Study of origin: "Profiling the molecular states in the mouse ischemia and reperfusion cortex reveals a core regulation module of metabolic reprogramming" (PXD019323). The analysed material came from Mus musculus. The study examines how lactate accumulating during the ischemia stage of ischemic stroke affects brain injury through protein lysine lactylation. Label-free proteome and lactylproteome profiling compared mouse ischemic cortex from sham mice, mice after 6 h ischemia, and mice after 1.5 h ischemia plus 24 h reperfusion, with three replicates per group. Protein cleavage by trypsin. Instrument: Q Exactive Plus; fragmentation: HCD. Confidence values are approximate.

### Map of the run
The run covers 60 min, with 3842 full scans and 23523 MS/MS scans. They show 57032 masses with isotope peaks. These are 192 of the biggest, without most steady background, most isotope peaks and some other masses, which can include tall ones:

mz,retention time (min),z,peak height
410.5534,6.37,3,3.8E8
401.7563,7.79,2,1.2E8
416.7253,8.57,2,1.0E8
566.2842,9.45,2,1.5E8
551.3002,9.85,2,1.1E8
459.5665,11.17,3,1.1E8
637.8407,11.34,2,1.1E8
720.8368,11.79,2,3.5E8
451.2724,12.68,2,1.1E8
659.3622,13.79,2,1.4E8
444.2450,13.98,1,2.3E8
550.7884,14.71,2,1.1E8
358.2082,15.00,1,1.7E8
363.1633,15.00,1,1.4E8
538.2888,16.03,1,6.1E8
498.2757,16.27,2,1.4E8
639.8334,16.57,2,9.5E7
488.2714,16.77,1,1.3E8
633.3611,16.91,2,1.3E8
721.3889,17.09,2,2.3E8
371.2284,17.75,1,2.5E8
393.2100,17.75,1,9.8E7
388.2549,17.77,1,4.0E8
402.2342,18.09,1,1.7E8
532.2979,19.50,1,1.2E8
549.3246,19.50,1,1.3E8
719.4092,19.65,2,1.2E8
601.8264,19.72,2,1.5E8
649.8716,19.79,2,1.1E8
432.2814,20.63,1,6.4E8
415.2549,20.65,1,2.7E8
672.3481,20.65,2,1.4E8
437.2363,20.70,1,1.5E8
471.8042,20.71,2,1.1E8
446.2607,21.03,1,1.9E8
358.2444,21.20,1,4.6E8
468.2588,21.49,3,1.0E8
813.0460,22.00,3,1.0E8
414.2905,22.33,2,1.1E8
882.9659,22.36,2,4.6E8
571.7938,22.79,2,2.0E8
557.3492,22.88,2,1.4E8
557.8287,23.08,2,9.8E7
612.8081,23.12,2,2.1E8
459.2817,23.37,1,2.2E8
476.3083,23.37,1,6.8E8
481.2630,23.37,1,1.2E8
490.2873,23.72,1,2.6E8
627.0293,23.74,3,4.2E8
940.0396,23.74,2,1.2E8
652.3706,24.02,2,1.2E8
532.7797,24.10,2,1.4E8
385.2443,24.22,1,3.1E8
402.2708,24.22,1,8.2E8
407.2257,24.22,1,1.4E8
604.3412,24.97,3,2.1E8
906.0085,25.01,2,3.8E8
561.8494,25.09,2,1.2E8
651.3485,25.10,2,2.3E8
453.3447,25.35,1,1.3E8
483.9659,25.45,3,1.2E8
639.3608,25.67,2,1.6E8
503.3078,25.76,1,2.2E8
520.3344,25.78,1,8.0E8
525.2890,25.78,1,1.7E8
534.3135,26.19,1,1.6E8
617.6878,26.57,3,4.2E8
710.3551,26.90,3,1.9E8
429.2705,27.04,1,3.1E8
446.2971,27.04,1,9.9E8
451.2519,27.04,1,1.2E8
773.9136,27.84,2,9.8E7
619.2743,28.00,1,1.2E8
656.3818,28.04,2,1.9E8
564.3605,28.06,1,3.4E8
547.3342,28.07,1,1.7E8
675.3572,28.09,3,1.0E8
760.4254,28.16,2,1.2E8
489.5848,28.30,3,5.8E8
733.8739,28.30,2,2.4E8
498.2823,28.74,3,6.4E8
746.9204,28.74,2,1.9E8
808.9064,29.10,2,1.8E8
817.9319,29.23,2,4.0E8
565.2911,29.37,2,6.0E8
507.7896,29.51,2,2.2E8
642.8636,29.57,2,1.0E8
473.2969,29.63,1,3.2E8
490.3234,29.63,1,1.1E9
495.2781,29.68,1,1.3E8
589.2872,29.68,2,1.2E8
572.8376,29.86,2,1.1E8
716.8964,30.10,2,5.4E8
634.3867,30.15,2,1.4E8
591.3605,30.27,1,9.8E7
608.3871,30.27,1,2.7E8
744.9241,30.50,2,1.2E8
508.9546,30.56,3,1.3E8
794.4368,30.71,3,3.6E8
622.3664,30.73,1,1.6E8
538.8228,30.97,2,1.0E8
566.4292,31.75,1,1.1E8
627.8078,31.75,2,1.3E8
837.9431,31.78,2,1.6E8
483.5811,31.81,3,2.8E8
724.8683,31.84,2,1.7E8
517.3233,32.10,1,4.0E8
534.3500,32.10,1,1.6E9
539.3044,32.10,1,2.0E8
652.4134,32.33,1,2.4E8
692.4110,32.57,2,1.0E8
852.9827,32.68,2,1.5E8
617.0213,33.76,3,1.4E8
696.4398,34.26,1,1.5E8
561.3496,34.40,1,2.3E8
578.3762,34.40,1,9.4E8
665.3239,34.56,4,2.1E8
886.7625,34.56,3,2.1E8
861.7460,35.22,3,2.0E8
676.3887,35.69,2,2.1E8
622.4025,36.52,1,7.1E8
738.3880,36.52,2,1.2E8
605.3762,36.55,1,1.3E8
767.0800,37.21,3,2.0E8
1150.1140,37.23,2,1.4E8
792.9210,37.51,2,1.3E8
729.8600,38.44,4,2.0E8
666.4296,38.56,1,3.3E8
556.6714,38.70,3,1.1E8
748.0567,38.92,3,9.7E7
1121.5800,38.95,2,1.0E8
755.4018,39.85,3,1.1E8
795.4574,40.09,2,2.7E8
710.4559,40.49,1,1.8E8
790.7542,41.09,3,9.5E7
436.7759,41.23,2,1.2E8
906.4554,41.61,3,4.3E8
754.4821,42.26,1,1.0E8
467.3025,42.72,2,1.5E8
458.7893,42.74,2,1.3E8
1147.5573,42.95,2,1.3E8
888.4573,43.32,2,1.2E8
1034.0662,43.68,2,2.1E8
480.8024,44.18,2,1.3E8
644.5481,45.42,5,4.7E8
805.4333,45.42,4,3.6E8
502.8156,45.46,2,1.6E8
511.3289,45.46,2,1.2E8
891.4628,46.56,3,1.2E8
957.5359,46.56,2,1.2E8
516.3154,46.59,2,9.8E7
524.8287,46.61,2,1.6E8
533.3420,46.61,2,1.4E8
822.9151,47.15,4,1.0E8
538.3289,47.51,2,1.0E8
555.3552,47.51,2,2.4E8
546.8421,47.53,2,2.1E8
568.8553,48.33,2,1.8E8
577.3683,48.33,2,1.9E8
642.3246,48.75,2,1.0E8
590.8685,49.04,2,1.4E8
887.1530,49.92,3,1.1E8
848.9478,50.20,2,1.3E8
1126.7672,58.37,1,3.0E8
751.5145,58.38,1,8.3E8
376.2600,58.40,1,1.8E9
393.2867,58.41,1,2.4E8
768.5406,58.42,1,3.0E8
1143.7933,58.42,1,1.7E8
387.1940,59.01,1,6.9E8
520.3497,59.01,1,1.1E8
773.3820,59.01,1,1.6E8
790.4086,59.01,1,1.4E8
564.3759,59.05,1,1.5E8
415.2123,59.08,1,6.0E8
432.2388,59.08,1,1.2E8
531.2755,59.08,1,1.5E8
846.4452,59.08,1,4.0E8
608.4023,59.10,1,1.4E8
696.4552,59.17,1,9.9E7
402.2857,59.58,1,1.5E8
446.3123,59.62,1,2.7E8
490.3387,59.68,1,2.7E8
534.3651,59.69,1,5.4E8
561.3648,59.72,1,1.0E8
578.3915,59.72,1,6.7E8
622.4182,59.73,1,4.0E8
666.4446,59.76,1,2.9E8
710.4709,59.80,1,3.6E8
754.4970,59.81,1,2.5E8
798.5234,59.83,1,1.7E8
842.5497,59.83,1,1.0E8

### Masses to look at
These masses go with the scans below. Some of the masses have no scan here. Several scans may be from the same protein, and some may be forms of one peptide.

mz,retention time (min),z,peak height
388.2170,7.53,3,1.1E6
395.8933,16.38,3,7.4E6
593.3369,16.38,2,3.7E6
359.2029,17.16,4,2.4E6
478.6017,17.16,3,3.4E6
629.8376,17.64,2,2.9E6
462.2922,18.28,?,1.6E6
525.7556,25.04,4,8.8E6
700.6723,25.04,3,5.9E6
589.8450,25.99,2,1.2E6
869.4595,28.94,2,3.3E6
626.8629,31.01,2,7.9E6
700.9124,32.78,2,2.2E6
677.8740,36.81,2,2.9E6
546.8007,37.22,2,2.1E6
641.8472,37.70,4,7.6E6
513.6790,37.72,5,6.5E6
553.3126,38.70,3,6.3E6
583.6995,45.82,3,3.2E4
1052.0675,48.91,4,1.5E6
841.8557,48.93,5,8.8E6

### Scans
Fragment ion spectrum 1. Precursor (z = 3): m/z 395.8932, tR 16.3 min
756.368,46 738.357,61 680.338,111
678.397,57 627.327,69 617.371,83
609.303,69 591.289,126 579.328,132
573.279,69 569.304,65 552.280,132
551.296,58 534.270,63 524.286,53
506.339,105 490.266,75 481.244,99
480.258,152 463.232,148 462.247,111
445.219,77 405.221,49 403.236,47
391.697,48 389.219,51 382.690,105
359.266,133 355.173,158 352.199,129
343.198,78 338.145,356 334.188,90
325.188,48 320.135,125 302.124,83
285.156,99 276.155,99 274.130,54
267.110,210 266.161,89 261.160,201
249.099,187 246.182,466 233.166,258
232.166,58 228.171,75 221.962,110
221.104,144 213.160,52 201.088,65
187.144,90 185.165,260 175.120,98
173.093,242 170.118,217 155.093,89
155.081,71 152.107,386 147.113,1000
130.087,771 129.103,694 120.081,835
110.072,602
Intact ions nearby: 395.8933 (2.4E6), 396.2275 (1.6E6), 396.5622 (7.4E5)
Peak assignments: 147.113 [y1], 120.081 [imm. F], 130.087 [y1-NH3], 129.103 [y1-H2O], 110.072 [imm. H], 246.182 [y2], 338.145 [b3], 185.165 [int LV-CO], 233.166 [int FL-CO], 173.093 [a2], 267.110 [int EH], 261.160 [int FL], 249.099 [int EH-H2O], 480.258 [int HK[+86.0368]Q], 463.232 [int EHK[+86.0368]-H2O], 359.266 [y3], 552.280 [b4], 352.199 [int HK[+86.0368]], 320.135 [b3-H2O], 680.338 [b5], 506.339 [y4], 481.244 [int EHK[+86.0368]], 617.371 [y5-NH3], 343.198 [int K[+86.0368]Q], 228.171 [y2-H2O], 490.266 [int K[+86.0368]QF], 609.303 [int EHK[+86.0368]Q], 627.327 [int HK[+86.0368]QF], 201.088 [b2], 534.270 [b4-H2O], 524.286 [a4], 213.160 [int LV], 389.219 [int QFL]
Peptide: AEHK[+86.0368]QFLVK (90%)

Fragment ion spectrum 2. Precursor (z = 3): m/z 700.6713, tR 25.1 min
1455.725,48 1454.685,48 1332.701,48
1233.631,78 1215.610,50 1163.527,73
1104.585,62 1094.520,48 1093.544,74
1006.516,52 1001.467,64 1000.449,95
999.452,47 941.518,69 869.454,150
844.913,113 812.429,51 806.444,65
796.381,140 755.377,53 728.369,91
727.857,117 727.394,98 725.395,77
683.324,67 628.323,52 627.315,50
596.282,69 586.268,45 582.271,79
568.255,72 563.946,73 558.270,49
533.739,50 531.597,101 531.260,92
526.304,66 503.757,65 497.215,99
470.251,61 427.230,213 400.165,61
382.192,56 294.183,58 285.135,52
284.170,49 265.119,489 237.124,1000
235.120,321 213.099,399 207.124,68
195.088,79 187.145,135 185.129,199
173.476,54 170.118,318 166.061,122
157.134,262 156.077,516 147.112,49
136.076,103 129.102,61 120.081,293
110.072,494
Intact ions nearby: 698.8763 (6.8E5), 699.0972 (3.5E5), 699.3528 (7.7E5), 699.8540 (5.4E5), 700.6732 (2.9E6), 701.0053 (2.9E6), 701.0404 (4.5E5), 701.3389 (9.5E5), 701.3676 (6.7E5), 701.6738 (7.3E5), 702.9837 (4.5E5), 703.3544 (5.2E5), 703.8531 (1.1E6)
Peak assignments: 237.124 [a2], 156.077 [y1], 110.072 [imm. H], 265.119 [b2], 213.099 [y2], 235.120 [int PH], 120.081 [imm. F], 427.230 [y3], 869.454 [y8], 796.381 [y14^2], 727.857 [y13^2], 844.913 [y15^2], 136.076 [imm. Y], 497.215 [int PHFD], 195.088 [y2-H2O], 725.395 [y6], 1093.544 [y10], 596.282 [int PHFDV], 207.124 [int PH-CO], 526.304 [y4], 503.757 [y9^2], 400.165 [int HFD], 285.135 [int HF], 1006.516 [y9], 812.429 [y7]
Peptide: TYFPHFDVSHGSAQVK[+86.0368]GH (90%)

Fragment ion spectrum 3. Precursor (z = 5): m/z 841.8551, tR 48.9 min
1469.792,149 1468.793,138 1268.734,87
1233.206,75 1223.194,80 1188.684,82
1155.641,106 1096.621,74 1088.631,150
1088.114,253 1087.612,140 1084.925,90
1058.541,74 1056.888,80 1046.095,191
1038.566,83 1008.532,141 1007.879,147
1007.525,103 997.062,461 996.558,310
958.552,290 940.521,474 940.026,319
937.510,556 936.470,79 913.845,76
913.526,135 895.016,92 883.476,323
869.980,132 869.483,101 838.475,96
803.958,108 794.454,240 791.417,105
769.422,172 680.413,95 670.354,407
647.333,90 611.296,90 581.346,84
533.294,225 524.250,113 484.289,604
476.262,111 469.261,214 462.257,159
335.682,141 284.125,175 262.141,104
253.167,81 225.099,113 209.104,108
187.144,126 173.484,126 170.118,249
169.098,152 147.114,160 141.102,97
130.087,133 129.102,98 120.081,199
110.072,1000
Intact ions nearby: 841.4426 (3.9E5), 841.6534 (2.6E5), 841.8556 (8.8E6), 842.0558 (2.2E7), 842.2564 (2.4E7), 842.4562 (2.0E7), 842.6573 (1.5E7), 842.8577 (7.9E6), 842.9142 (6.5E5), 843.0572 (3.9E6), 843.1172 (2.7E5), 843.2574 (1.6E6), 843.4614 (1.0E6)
Peak assignments: 110.072 [imm. H], 484.289 [b4], 937.510 [y9], 940.521 [b15^2 iso1], 997.062 [b16^2 iso1], 670.354 [y6], 883.476 [b14^2], 940.026 [b15^2], 996.558 [b16^2], 1088.114 [b18-NH3^2], 794.454 [b7], 533.294 [y5], 469.261 [y9^2], 120.081 [imm. F], 1046.095 [b17^2], 284.125 [int PAD], 769.422 [y7], 147.114 [y1], 462.257 [y4], 169.098 [int PA], 335.682 [y6^2], 1087.612 [b18-H2O^2], 130.087 [y1-NH3], 225.099 [int SH], 476.262 [int PAVHA], 209.104 [int HA], 1155.641 [b9], 262.141 [y2], 1007.525 [y19^2], 129.102 [y1-H2O], 141.102 [int PA-CO], 680.413 [b6], 1268.734 [b10], 581.346 [b5], 1038.566 [y10], 1188.684 [b20^2], 253.167 [b2-NH3], 1223.194 [b21-H2O^2], 1096.621 [b18^2]
Peptide: LRVDPVNFK[+86.0368]LLSHC[+57.0215]LLVTLASHHPADFTPAVHASLDK (90%)

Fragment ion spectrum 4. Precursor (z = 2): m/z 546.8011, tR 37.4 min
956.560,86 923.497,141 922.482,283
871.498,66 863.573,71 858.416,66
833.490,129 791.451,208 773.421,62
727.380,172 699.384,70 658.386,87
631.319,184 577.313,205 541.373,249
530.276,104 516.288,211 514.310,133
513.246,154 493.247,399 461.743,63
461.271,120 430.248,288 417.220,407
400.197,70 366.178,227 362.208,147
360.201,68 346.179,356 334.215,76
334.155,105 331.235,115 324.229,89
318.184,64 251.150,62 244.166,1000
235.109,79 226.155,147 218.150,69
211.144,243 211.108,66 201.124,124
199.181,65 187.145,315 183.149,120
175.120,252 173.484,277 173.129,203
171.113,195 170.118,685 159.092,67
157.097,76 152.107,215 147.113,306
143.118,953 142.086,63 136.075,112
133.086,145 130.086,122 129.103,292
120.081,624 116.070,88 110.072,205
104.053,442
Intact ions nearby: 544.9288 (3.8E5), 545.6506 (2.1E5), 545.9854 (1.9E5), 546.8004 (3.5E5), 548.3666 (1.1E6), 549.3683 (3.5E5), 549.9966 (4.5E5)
Peak assignments: 244.166 [y2], 143.118 [a2], 120.081 [imm. F], 104.053 [imm. M], 493.247 [int MK[+86.0368]F], 147.113 [y1], 129.103 [y1-H2O], 430.248 [y3], 922.482 [y6], 516.288 [b4], 791.451 [y5], 577.313 [y4], 171.113 [b2], 226.155 [y2-H2O], 130.086 [y1-NH3], 159.092 [imm. W], 461.743 [y6^2]
Peptide: GLMK[+86.0368]FWPK (90%)

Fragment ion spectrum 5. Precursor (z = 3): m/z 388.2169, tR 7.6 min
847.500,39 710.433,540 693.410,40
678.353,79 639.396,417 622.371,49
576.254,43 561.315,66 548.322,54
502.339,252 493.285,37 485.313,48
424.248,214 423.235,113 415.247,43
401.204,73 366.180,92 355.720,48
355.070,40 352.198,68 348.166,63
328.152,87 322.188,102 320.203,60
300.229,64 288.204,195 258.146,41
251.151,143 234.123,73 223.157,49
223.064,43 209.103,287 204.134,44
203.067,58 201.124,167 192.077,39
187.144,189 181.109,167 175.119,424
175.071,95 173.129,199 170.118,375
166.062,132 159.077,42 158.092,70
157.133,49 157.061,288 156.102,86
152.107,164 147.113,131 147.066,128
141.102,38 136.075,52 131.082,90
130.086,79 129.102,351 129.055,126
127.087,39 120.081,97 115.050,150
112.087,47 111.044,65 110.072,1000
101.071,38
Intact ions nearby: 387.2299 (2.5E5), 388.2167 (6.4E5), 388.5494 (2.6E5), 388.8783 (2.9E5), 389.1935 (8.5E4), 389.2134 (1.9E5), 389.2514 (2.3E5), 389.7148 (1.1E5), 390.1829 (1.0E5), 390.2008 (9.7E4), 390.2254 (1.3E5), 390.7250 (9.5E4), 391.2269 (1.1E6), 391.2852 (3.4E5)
Peak assignments: 110.072 [imm. H], 710.433 [y5], 175.119 [y1], 639.396 [y4], 209.103 [int HA], 502.339 [y3], 424.248 [y6^2], 288.204 [y2], 181.109 [int HA-CO], 251.151 [int LH], 423.235 [int AHK[+86.0368]], 322.188 [int LHA], 175.071 [a2], 366.180 [int DLH], 158.092 [y1-NH3], 352.198 [int HK[+86.0368]], 320.203 [y4^2], 203.067 [b2], 622.371 [y4-NH3], 223.157 [int LH-CO], 485.313 [y3-NH3], 355.720 [y5^2], 112.087 [imm. R-NH3], 693.410 [y5-NH3], 847.500 [y6]
Peptide: SDLHAHK[+86.0368]LR (90%)

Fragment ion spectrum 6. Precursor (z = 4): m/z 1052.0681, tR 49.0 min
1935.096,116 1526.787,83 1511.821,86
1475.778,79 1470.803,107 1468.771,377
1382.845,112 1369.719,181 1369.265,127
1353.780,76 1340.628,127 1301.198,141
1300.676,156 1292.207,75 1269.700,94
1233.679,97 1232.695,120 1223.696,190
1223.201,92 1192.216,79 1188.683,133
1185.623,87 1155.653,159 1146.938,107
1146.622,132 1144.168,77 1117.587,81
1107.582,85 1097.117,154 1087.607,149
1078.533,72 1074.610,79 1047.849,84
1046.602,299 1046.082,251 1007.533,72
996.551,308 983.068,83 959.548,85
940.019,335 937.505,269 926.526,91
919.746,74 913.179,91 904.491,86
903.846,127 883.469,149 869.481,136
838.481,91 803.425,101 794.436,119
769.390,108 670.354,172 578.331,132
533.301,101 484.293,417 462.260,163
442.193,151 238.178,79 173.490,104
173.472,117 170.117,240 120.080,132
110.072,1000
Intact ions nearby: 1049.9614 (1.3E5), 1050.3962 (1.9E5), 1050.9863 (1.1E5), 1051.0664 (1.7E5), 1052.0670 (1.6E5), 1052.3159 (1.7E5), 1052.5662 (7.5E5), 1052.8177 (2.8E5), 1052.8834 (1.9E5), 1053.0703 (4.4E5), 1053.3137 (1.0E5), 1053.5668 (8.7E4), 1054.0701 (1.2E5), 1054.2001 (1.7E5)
Peak assignments: 110.072 [imm. H], 484.293 [b4], 1468.771 [y14], 940.019 [b15^2], 996.551 [b16^2], 937.505 [y9], 1046.082 [b17^2], 1223.696 [b21-NH3^2], 670.354 [y6], 462.260 [y4], 1155.653 [b9], 1300.676 [y12], 883.469 [b14^2], 1087.607 [b18-H2O^2], 1188.683 [b20^2], 578.331 [b9^2], 120.080 [imm. F], 1369.265 [b23^2], 794.436 [b7], 533.301 [y5], 1223.201 [b21-H2O^2], 913.179 [b23^3], 1185.623 [y11], 1107.582 [y21^2], 1144.168 [b19-H2O^2], 1292.207 [b22-NH3^2], 1007.533 [b26^3]
Peptide: LRVDPVNFK[+86.0368]LLSHC[+57.0215]LLVTLASHHPADFTPAVHASLDK (35%)

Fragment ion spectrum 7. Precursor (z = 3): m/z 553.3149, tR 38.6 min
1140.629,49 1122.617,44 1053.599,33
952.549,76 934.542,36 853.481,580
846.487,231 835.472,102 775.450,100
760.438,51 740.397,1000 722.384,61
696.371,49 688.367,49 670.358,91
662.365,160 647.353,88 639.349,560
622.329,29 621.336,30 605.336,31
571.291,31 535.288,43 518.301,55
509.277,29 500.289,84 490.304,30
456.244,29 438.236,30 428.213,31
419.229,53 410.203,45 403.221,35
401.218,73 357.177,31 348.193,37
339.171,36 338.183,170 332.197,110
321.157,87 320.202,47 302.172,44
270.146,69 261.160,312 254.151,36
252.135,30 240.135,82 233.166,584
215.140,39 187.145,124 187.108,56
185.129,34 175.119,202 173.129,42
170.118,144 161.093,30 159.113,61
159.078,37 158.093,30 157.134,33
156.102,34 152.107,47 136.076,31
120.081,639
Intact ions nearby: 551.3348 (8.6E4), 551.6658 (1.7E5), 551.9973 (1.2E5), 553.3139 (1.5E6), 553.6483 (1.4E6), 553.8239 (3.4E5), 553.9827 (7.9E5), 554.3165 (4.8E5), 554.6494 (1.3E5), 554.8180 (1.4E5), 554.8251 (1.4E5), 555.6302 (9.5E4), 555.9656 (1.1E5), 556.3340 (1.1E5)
Peak assignments: 740.397 [y5], 120.081 [imm. F], 233.166 [a2], 853.481 [y6], 639.349 [y4], 261.160 [b2], 175.119 [y1], 338.183 [y2], 187.145 [int LT-CO], 332.197 [b3], 835.472 [y6-H2O], 321.157 [y2-NH3], 500.289 [b5-H2O], 952.549 [y7], 401.218 [b4-H2O], 159.113 [int SV-CO], 722.384 [y5-H2O], 187.108 [int SV], 518.301 [b5], 419.229 [b4], 1140.629 [y9], 688.367 [b7-H2O], 1122.617 [y9-H2O], 302.172 [int SK[+86.0368]], 535.288 [y3-NH3], 215.140 [int LT], 159.078 [int AS], 934.542 [y7-H2O], 403.221 [int TSK[+86.0368]], 185.129 [int LA], 157.134 [int LA-CO], 1053.599 [y8], 136.076 [imm. Y], 605.336 [b6], 490.304 [a5], 158.093 [y1-NH3], 621.336 [y4-H2O]
Peptide: FLASVSTVLTSK[+86.0368]YR (45%); else FIASVSTVLTSK[+86.0368]YR (45%)

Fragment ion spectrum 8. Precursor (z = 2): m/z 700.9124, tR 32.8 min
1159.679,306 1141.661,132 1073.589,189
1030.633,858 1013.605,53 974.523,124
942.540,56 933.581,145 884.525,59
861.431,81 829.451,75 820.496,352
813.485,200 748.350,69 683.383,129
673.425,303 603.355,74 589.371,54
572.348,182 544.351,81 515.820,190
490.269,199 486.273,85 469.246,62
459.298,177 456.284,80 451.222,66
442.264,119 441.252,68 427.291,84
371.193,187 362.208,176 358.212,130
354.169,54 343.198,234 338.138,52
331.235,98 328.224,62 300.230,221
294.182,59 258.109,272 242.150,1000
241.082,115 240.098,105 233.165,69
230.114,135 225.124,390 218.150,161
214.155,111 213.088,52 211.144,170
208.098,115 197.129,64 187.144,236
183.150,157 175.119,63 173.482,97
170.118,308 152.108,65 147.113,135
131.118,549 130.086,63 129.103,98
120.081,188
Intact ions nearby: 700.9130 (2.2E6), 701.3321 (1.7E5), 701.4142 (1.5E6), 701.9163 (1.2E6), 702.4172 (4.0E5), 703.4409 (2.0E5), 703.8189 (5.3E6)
Peak assignments: 242.150 [b2], 1030.633 [y8], 225.124 [b2-NH3], 820.496 [y6], 1159.679 [y9], 673.425 [y5], 258.109 [int QE], 343.198 [a3], 813.485 [int PLFK[+86.0368]QI], 490.269 [int FK[+86.0368]Q], 515.820 [y8^2], 120.081 [imm. F], 371.193 [b3], 572.348 [int PLFK[+86.0368]], 459.298 [y4], 362.208 [int FK[+86.0368]], 211.144 [int PL], 218.150 [y2], 183.150 [int PL-CO], 933.581 [y7], 147.113 [y1], 230.114 [int QE-CO], 1141.661 [y9-H2O], 358.212 [int PLF], 442.264 [y4-NH3], 214.155 [a2], 240.098 [int QE-H2O], 129.103 [y1-H2O], 331.235 [y3], 456.284 [int K[+86.0368]QI], 603.355 [int LFK[+86.0368]Q], 451.222 [b4-NH3], 130.086 [y1-NH3], 942.540 [b7], 354.169 [b3-NH3], 1013.605 [y8-NH3]
Peptide: IQEPLFK[+86.0368]QIAK (90%)

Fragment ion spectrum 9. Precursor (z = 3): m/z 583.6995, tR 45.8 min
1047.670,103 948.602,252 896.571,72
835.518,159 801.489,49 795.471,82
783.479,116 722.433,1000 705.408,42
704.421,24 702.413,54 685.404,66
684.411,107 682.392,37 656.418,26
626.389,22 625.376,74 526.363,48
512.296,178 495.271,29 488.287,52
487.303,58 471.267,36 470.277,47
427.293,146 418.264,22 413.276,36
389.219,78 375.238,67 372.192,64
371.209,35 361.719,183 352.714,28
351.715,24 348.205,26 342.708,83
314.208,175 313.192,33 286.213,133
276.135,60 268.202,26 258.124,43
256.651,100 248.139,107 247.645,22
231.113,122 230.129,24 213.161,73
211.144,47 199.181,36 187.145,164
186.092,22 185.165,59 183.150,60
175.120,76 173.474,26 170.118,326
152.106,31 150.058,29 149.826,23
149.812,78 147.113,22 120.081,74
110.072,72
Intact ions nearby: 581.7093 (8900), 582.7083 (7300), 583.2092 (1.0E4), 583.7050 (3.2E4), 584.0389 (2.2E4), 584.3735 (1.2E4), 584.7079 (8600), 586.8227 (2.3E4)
Peak assignments: 722.433 [y6], 948.602 [y8], 361.719 [y6^2], 512.296 [y4], 314.208 [int VK[+86.0368]], 835.518 [y7], 427.293 [int LVK[+86.0368]], 286.213 [int VK[+86.0368]-CO], 783.479 [b6-H2O], 248.139 [a2], 684.411 [b5-H2O], 1047.670 [y9], 256.651 [y4^2], 342.708 [b5-H2O^2], 389.219 [b3], 175.120 [y1], 625.376 [y5], 120.081 [imm. F], 213.161 [int LV], 896.571 [b7-H2O], 110.072 [imm. H], 375.238 [y3], 372.192 [b3-NH3], 183.150 [int IP-CO], 276.135 [b2], 185.165 [int LV-CO], 702.413 [b5], 488.287 [b4], 801.489 [b6], 526.363 [int LVK[+86.0368]V], 470.277 [b4-H2O], 211.144 [int IP], 258.124 [b2-H2O], 705.408 [y6-NH3], 413.276 [int VK[+86.0368]V], 471.267 [b4-NH3], 371.209 [b3-H2O], 313.192 [y5^2], 495.271 [y4-NH3], 352.714 [y6-H2O^2], 348.205 [int PLH], 704.421 [y6-H2O], 351.715 [b5^2], 418.264 [y7^2], 247.645 [y4-H2O^2]
Peptide: QFLVK[+86.0368]VLIPLHTVR (90%)

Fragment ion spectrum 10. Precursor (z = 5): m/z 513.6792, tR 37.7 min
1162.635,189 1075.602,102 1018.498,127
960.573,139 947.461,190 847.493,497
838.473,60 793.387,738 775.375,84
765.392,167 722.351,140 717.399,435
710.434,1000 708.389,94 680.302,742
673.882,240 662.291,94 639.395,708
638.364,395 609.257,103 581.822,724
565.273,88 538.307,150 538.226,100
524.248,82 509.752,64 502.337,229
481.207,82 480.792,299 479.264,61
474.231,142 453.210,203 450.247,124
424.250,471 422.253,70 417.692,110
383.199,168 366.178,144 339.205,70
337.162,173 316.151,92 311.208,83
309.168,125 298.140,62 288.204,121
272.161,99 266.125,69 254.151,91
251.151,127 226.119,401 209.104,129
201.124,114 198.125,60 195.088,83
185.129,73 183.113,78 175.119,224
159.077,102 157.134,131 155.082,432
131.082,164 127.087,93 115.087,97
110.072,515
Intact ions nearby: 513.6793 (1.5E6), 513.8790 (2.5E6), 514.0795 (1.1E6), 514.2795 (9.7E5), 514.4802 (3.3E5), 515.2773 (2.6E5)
Relative to scan 5, the neutral mass is about 1401.73 Da heavier. Shared peaks include that scan's y1, y2, y3, y4, y5, y6 and y6^2.
Peak assignments: 710.434 [y5], 680.302 [b7], 793.387 [b8], 581.822 [y9^2], 639.395 [y4], 110.072 [imm. H], 847.493 [y6], 424.250 [y6^2], 717.399 [y12^2], 155.082 [int PG], 226.119 [int PGA], 638.364 [y10^2], 480.792 [y7^2], 673.882 [y11^2], 502.337 [y3], 175.119 [y1], 453.210 [int SDLH], 947.461 [b10], 1162.635 [y9], 337.162 [b4], 765.392 [a8], 131.082 [int SA-CO], 538.307 [y8^2], 366.178 [int HLD], 474.231 [b10^2], 960.573 [y7], 157.134 [int AL-CO], 209.104 [int HA], 251.151 [int HL], 1018.498 [b11], 309.168 [a4], 450.247 [b5], 288.204 [y2], 201.124 [int LS], 1075.602 [y8], 159.077 [int SA], 272.161 [int ALS], 115.087 [a2], 662.291 [b7-H2O], 708.389 [y12-H2O^2], 127.087 [int PG-CO], 316.151 [int LSD], 254.151 [int ALS-H2O], 565.273 [b6], 775.375 [b8-H2O], 195.088 [int GH], 481.207 [int HLDD], 183.113 [int LS-H2O], 185.129 [int AL], 339.205 [int LPGA], 422.253 [a5], 266.125 [int AGH], 509.752 [b11^2], 298.140 [int LSD-H2O]
Peptide: AAGHLDDLPGALSALSDLHAHK[+86.0368]LR (90%)

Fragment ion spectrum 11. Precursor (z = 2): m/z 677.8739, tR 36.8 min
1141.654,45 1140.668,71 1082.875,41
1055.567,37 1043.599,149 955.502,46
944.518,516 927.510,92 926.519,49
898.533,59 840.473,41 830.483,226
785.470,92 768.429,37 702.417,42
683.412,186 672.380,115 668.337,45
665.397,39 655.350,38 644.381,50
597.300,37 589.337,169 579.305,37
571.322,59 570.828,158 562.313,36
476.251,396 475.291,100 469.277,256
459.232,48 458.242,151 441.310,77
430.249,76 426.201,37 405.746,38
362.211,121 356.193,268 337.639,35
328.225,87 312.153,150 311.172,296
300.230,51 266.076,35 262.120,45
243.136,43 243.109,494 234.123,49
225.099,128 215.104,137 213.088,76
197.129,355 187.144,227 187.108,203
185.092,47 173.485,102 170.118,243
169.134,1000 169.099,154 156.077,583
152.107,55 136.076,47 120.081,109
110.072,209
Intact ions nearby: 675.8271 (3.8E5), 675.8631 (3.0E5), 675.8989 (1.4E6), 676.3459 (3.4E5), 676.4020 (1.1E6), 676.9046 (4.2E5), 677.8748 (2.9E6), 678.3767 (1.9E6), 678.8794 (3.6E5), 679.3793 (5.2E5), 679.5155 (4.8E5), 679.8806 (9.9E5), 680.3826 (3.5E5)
Peak assignments: 169.134 [int PV-CO], 156.077 [y1], 944.518 [y7], 243.109 [y2], 476.251 [int NFK[+86.0368]], 197.129 [int PV], 311.172 [int PVN], 356.193 [y3], 469.277 [y4], 830.483 [y6], 110.072 [imm. H], 187.108 [a2], 683.412 [y5], 589.337 [int NFK[+86.0368]L], 570.828 [y9^2], 458.242 [int PVNF], 312.153 [b3], 1043.599 [y8], 215.104 [b2], 225.099 [y2-H2O], 362.211 [int FK[+86.0368]], 120.081 [imm. F], 475.291 [int FK[+86.0368]L], 328.225 [int K[+86.0368]L], 441.310 [int K[+86.0368]LL], 213.088 [int DP], 300.230 [int K[+86.0368]L-CO], 234.123 [int NF-CO], 926.519 [y7-H2O], 185.092 [int DP-CO], 262.120 [int NF], 665.397 [y5-H2O], 426.201 [int DPVN], 562.313 [y9-NH3^2]
Peptide: VDPVNFK[+86.0368]LLSH (90%)

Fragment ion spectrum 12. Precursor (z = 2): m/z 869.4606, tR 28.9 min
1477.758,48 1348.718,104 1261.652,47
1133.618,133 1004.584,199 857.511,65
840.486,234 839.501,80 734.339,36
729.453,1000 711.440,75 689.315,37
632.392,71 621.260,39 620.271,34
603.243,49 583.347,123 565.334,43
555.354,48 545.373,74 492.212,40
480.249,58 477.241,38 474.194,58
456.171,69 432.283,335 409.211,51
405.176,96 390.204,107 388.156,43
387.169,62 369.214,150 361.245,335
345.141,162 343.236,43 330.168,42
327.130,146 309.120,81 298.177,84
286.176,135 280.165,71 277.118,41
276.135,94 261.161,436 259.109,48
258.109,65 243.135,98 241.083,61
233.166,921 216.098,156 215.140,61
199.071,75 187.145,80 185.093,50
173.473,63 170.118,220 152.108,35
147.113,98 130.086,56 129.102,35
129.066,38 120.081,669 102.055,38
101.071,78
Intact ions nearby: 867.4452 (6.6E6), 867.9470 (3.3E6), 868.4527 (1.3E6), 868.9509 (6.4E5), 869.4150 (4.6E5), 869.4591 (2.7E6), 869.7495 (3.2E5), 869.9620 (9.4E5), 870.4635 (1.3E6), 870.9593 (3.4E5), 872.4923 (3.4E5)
Peak assignments: 729.453 [y6], 233.166 [a2], 120.081 [imm. F], 261.161 [b2], 432.283 [y3], 361.245 [y2], 840.486 [y7-NH3], 1004.584 [y8], 345.141 [int ESQ], 216.098 [int SQ], 369.214 [int PSIA], 327.130 [int ESQ-H2O], 286.176 [int AK[+86.0368]], 1133.618 [y9], 583.347 [int PSIAK[+86.0368]], 390.204 [b3], 1348.718 [y11], 243.135 [int LE], 147.113 [y1], 405.176 [int QEF], 276.135 [int FQ], 298.177 [int PSI], 839.501 [y7-H2O], 101.071 [imm. Q], 711.440 [y6-H2O], 545.373 [y4], 632.392 [y5], 280.165 [int PSI-H2O], 857.511 [y7], 258.109 [int QE], 387.169 [int QEF-H2O], 215.140 [int LE-CO], 130.086 [y1-NH3], 185.093 [int PS], 259.109 [int EF-H2O], 1477.758 [y12], 343.236 [y2-H2O], 330.168 [int LES], 277.118 [int EF], 492.212 [int SQEF], 477.241 [b4], 102.055 [imm. E], 734.339 [b6], 129.102 [y1-H2O]
Peptide: FLESQEFQPSIAK[+86.0368]K (90%)

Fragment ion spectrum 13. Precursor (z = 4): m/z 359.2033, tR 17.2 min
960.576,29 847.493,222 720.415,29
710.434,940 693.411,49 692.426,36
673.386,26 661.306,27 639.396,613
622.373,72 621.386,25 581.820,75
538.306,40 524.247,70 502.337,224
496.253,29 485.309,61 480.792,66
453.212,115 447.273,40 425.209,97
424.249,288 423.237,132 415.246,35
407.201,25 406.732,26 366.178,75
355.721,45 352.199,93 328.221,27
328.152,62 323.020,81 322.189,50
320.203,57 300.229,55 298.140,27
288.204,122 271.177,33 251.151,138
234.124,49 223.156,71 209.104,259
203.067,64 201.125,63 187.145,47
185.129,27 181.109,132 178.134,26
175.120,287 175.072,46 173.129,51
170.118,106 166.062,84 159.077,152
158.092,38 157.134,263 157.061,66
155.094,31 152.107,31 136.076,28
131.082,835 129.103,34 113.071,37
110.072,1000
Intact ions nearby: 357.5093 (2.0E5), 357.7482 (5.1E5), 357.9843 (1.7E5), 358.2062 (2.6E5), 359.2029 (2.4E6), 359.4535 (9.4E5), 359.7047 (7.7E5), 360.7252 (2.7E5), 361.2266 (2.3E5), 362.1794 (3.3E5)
Compared with scan 5, the neutral mass is about 271.16 Da heavier. Shared peaks include scan 5's y2, y3, y4, y4^2, y5, y5^2, y6 and y6^2.
Peak assignments: 110.072 [imm. H], 710.434 [y5], 131.082 [a2], 639.396 [y4], 424.249 [y6^2], 175.120 [y1], 157.134 [int AL-CO], 209.104 [int HA], 502.337 [y3], 847.493 [y6], 159.077 [b2], 251.151 [int LH], 181.109 [int HA-CO], 423.237 [int AHK[+86.0368]], 288.204 [y2], 453.212 [int SDLH], 352.199 [int HK[+86.0368]], 366.178 [int DLH], 581.820 [y9^2], 622.373 [y4-NH3], 223.156 [int LH-CO], 480.792 [y7^2], 203.067 [int SD], 201.125 [int LS], 485.309 [y3-NH3], 320.203 [y4^2], 173.129 [int LS-CO], 322.189 [int LHA], 693.411 [y5-NH3], 175.072 [int SD-CO], 355.721 [y5^2], 538.306 [y8^2], 158.092 [y1-NH3], 271.177 [y2-NH3], 960.576 [y7], 185.129 [int AL], 621.386 [y4-H2O]
Peptide: SALSDLHAHK[+86.0368]LR (90%)

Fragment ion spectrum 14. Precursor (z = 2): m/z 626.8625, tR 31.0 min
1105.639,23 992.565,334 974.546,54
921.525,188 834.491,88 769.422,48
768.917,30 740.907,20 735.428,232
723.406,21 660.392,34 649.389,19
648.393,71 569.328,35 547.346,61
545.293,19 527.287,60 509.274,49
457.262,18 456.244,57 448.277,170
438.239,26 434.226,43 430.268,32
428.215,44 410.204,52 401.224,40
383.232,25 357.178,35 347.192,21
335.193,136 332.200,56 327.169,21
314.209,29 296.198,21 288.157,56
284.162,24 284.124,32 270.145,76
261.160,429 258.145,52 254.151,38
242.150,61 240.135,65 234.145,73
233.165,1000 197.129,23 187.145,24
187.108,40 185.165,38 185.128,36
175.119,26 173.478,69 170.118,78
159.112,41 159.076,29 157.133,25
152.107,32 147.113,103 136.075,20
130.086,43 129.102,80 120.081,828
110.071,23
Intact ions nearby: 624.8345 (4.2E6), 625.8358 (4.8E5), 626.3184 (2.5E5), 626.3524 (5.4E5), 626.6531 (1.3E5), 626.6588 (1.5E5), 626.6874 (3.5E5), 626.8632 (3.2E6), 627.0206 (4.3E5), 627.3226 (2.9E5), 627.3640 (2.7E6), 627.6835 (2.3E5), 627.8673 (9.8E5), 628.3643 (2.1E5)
Peak assignments: 233.165 [a2], 120.081 [imm. F], 261.160 [b2], 992.565 [y10], 735.428 [y7], 921.525 [y9], 448.277 [y4], 335.193 [y3], 147.113 [y1], 834.491 [y8], 129.102 [y1-H2O], 270.145 [int VST-H2O], 234.145 [y2], 648.393 [y6], 240.135 [int ASV-H2O], 547.346 [y5], 332.200 [b3], 288.157 [int VST], 974.546 [y10-H2O], 258.145 [int ASV], 130.086 [y1-NH3], 159.112 [int SV-CO], 187.108 [int SV], 185.128 [int LA], 430.268 [y4-H2O], 159.076 [int AS], 314.209 [int TVL], 157.133 [int LA-CO], 1105.639 [y11], 296.198 [int TVL-H2O]
Peptide: FLASVSTVLTSK (50%); else FIASVSTVLTSK (50%)

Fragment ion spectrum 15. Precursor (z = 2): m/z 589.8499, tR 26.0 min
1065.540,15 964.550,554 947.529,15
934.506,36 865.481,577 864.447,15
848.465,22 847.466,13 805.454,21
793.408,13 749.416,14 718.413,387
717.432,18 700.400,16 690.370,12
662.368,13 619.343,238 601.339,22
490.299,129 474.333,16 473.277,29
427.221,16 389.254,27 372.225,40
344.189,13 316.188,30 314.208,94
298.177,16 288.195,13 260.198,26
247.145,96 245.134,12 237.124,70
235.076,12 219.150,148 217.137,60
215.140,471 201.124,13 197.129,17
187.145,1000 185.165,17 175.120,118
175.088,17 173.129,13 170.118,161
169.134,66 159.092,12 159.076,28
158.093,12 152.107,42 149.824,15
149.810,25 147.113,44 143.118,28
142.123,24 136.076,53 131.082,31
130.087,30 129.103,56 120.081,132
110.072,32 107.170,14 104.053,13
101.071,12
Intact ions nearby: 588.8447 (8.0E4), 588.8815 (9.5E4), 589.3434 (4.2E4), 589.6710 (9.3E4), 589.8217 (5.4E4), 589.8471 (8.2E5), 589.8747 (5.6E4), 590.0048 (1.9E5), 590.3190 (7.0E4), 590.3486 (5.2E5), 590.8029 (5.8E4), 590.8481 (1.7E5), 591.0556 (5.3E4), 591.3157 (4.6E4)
Peak assignments: 187.145 [a2], 865.481 [y6], 964.550 [y7], 215.140 [b2], 718.413 [y5], 619.343 [y4], 219.150 [int VF-CO], 120.081 [imm. F], 490.299 [y3], 175.120 [y1], 247.145 [int VF], 314.208 [b3], 372.225 [y2-NH3], 316.188 [int TK[+86.0368]], 473.277 [y3-NH3], 389.254 [y2], 197.129 [b2-H2O], 700.400 [y5-H2O], 298.177 [int TK[+86.0368]-H2O], 947.529 [y7-NH3], 847.466 [y6-H2O], 288.195 [int TK[+86.0368]-CO], 158.093 [y1-NH3]
Peptide: TIVFVETK[+86.0368]R (90%)

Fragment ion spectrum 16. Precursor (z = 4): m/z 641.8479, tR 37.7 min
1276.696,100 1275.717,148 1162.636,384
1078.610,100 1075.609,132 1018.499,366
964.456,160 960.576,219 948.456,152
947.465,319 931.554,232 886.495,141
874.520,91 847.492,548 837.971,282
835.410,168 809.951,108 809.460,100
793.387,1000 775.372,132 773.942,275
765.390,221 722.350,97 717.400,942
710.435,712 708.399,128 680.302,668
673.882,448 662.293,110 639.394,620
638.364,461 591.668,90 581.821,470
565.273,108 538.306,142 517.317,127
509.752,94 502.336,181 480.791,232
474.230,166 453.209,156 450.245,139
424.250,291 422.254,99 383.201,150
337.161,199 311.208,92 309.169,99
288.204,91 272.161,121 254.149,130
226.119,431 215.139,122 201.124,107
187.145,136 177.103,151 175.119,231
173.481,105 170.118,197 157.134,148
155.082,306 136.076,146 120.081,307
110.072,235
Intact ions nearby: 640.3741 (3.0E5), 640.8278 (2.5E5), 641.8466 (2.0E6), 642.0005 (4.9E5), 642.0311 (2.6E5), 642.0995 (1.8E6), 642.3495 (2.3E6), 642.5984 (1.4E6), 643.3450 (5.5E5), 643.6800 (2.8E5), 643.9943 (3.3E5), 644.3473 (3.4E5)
Same neutral mass as scan 10, in a different charge state and at about the same time. The peaks in common include that scan's y7^2, y8, y8^2, y9, y9^2, y10^2, y11^2 and y12^2.
Peak assignments: 793.387 [b8], 717.400 [y12^2], 710.435 [y5], 680.302 [b7], 639.394 [y4], 847.492 [y6], 581.821 [y9^2], 638.364 [y10^2], 673.882 [y11^2], 226.119 [int PGA], 1162.636 [y9], 1018.499 [b11], 947.465 [b10], 155.082 [int PG], 424.250 [y6^2], 837.971 [y15^2], 773.942 [y13^2], 110.072 [imm. H], 480.791 [y7^2], 175.119 [y1], 765.390 [a8], 960.576 [y7], 337.161 [b4], 502.336 [y3], 474.230 [b10^2], 453.209 [int SDLH], 1275.717 [y10], 538.306 [y8^2], 886.495 [y16^2], 450.245 [b5], 1075.609 [y8], 775.372 [b8-H2O], 254.149 [int ALS-H2O], 708.399 [y12-H2O^2], 272.161 [int ALS], 662.293 [b7-H2O], 565.273 [b6], 201.124 [int LS], 809.460 [y14^2], 422.254 [a5], 309.169 [a4], 509.752 [b11^2], 288.204 [y2]
Peptide: AAGHLDDLPGALSALSDLHAHK[+86.0368]LR (90%)

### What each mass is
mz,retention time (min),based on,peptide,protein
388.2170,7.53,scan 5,SDLHAHK[+86.0368]LR,Hba (or a close relative)
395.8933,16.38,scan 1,AEHK[+86.0368]QFLVK,Ppp2r5e
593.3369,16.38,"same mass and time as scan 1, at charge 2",AEHK[+86.0368]QFLVK,Ppp2r5e
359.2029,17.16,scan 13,SALSDLHAHK[+86.0368]LR,Hba (or a close relative)
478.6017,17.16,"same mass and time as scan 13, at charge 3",SALSDLHAHK[+86.0368]LR,Hba (or a close relative)
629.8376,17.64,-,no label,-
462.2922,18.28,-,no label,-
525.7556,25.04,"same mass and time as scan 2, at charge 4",TYFPHFDVSHGSAQVK[+86.0368]GH,Hba (or a close relative)
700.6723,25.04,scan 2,TYFPHFDVSHGSAQVK[+86.0368]GH,Hba (or a close relative)
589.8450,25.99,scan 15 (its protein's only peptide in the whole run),TIVFVETK[+86.0368]R,Ddx5 (rests on one peptide)
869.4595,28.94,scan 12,FLESQEFQPSIAK[+86.0368]K,Ppp2r5e
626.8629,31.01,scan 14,FLASVSTVLTSK (I or L uncertain),Hba (or a close relative)
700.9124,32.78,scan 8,IQEPLFK[+86.0368]QIAK,Ppp2r5e
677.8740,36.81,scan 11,VDPVNFK[+86.0368]LLSH,Hba (or a close relative)
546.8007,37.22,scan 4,GLMK[+86.0368]FWPK,Ppp2r5e
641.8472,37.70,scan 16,AAGHLDDLPGALSALSDLHAHK[+86.0368]LR,Hba (or a close relative)
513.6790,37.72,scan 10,AAGHLDDLPGALSALSDLHAHK[+86.0368]LR,Hba (or a close relative)
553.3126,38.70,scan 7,FLASVSTVLTSK[+86.0368]YR (I or L uncertain),Hba (or a close relative)
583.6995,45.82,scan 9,QFLVK[+86.0368]VLIPLHTVR,Ppp2r5e
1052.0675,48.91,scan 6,LRVDPVNFK[+86.0368]LLSHC[+57.0215]LLVTLASHHPADFTPAVHASLDK (only a guess),"Hba (or a close relative), if the peptide is right"
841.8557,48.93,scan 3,LRVDPVNFK[+86.0368]LLSHC[+57.0215]LLVTLASHHPADFTPAVHASLDK,Hba (or a close relative)

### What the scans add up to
- Scans 1, 4, 8, 9 and 12: 5 peptides of Serine/threonine-protein phosphatase 2A 56 kDa regulatory subunit epsilon isoform (Ppp2r5e, Q61151). These scans cover residues 161-174, 258-275, 305-312 and 340-350 of its 467 residues.
- Scans 2, 3, 5, 7, 10, 11, 13, 14 and 16: 8 peptides of Hemoglobin subunit alpha (Hba, P01942). These scans cover residues 42-59 and 70-142 of its 142 residues. 1 of the peptides could also come from a close relative. Scan 6 may belong here too.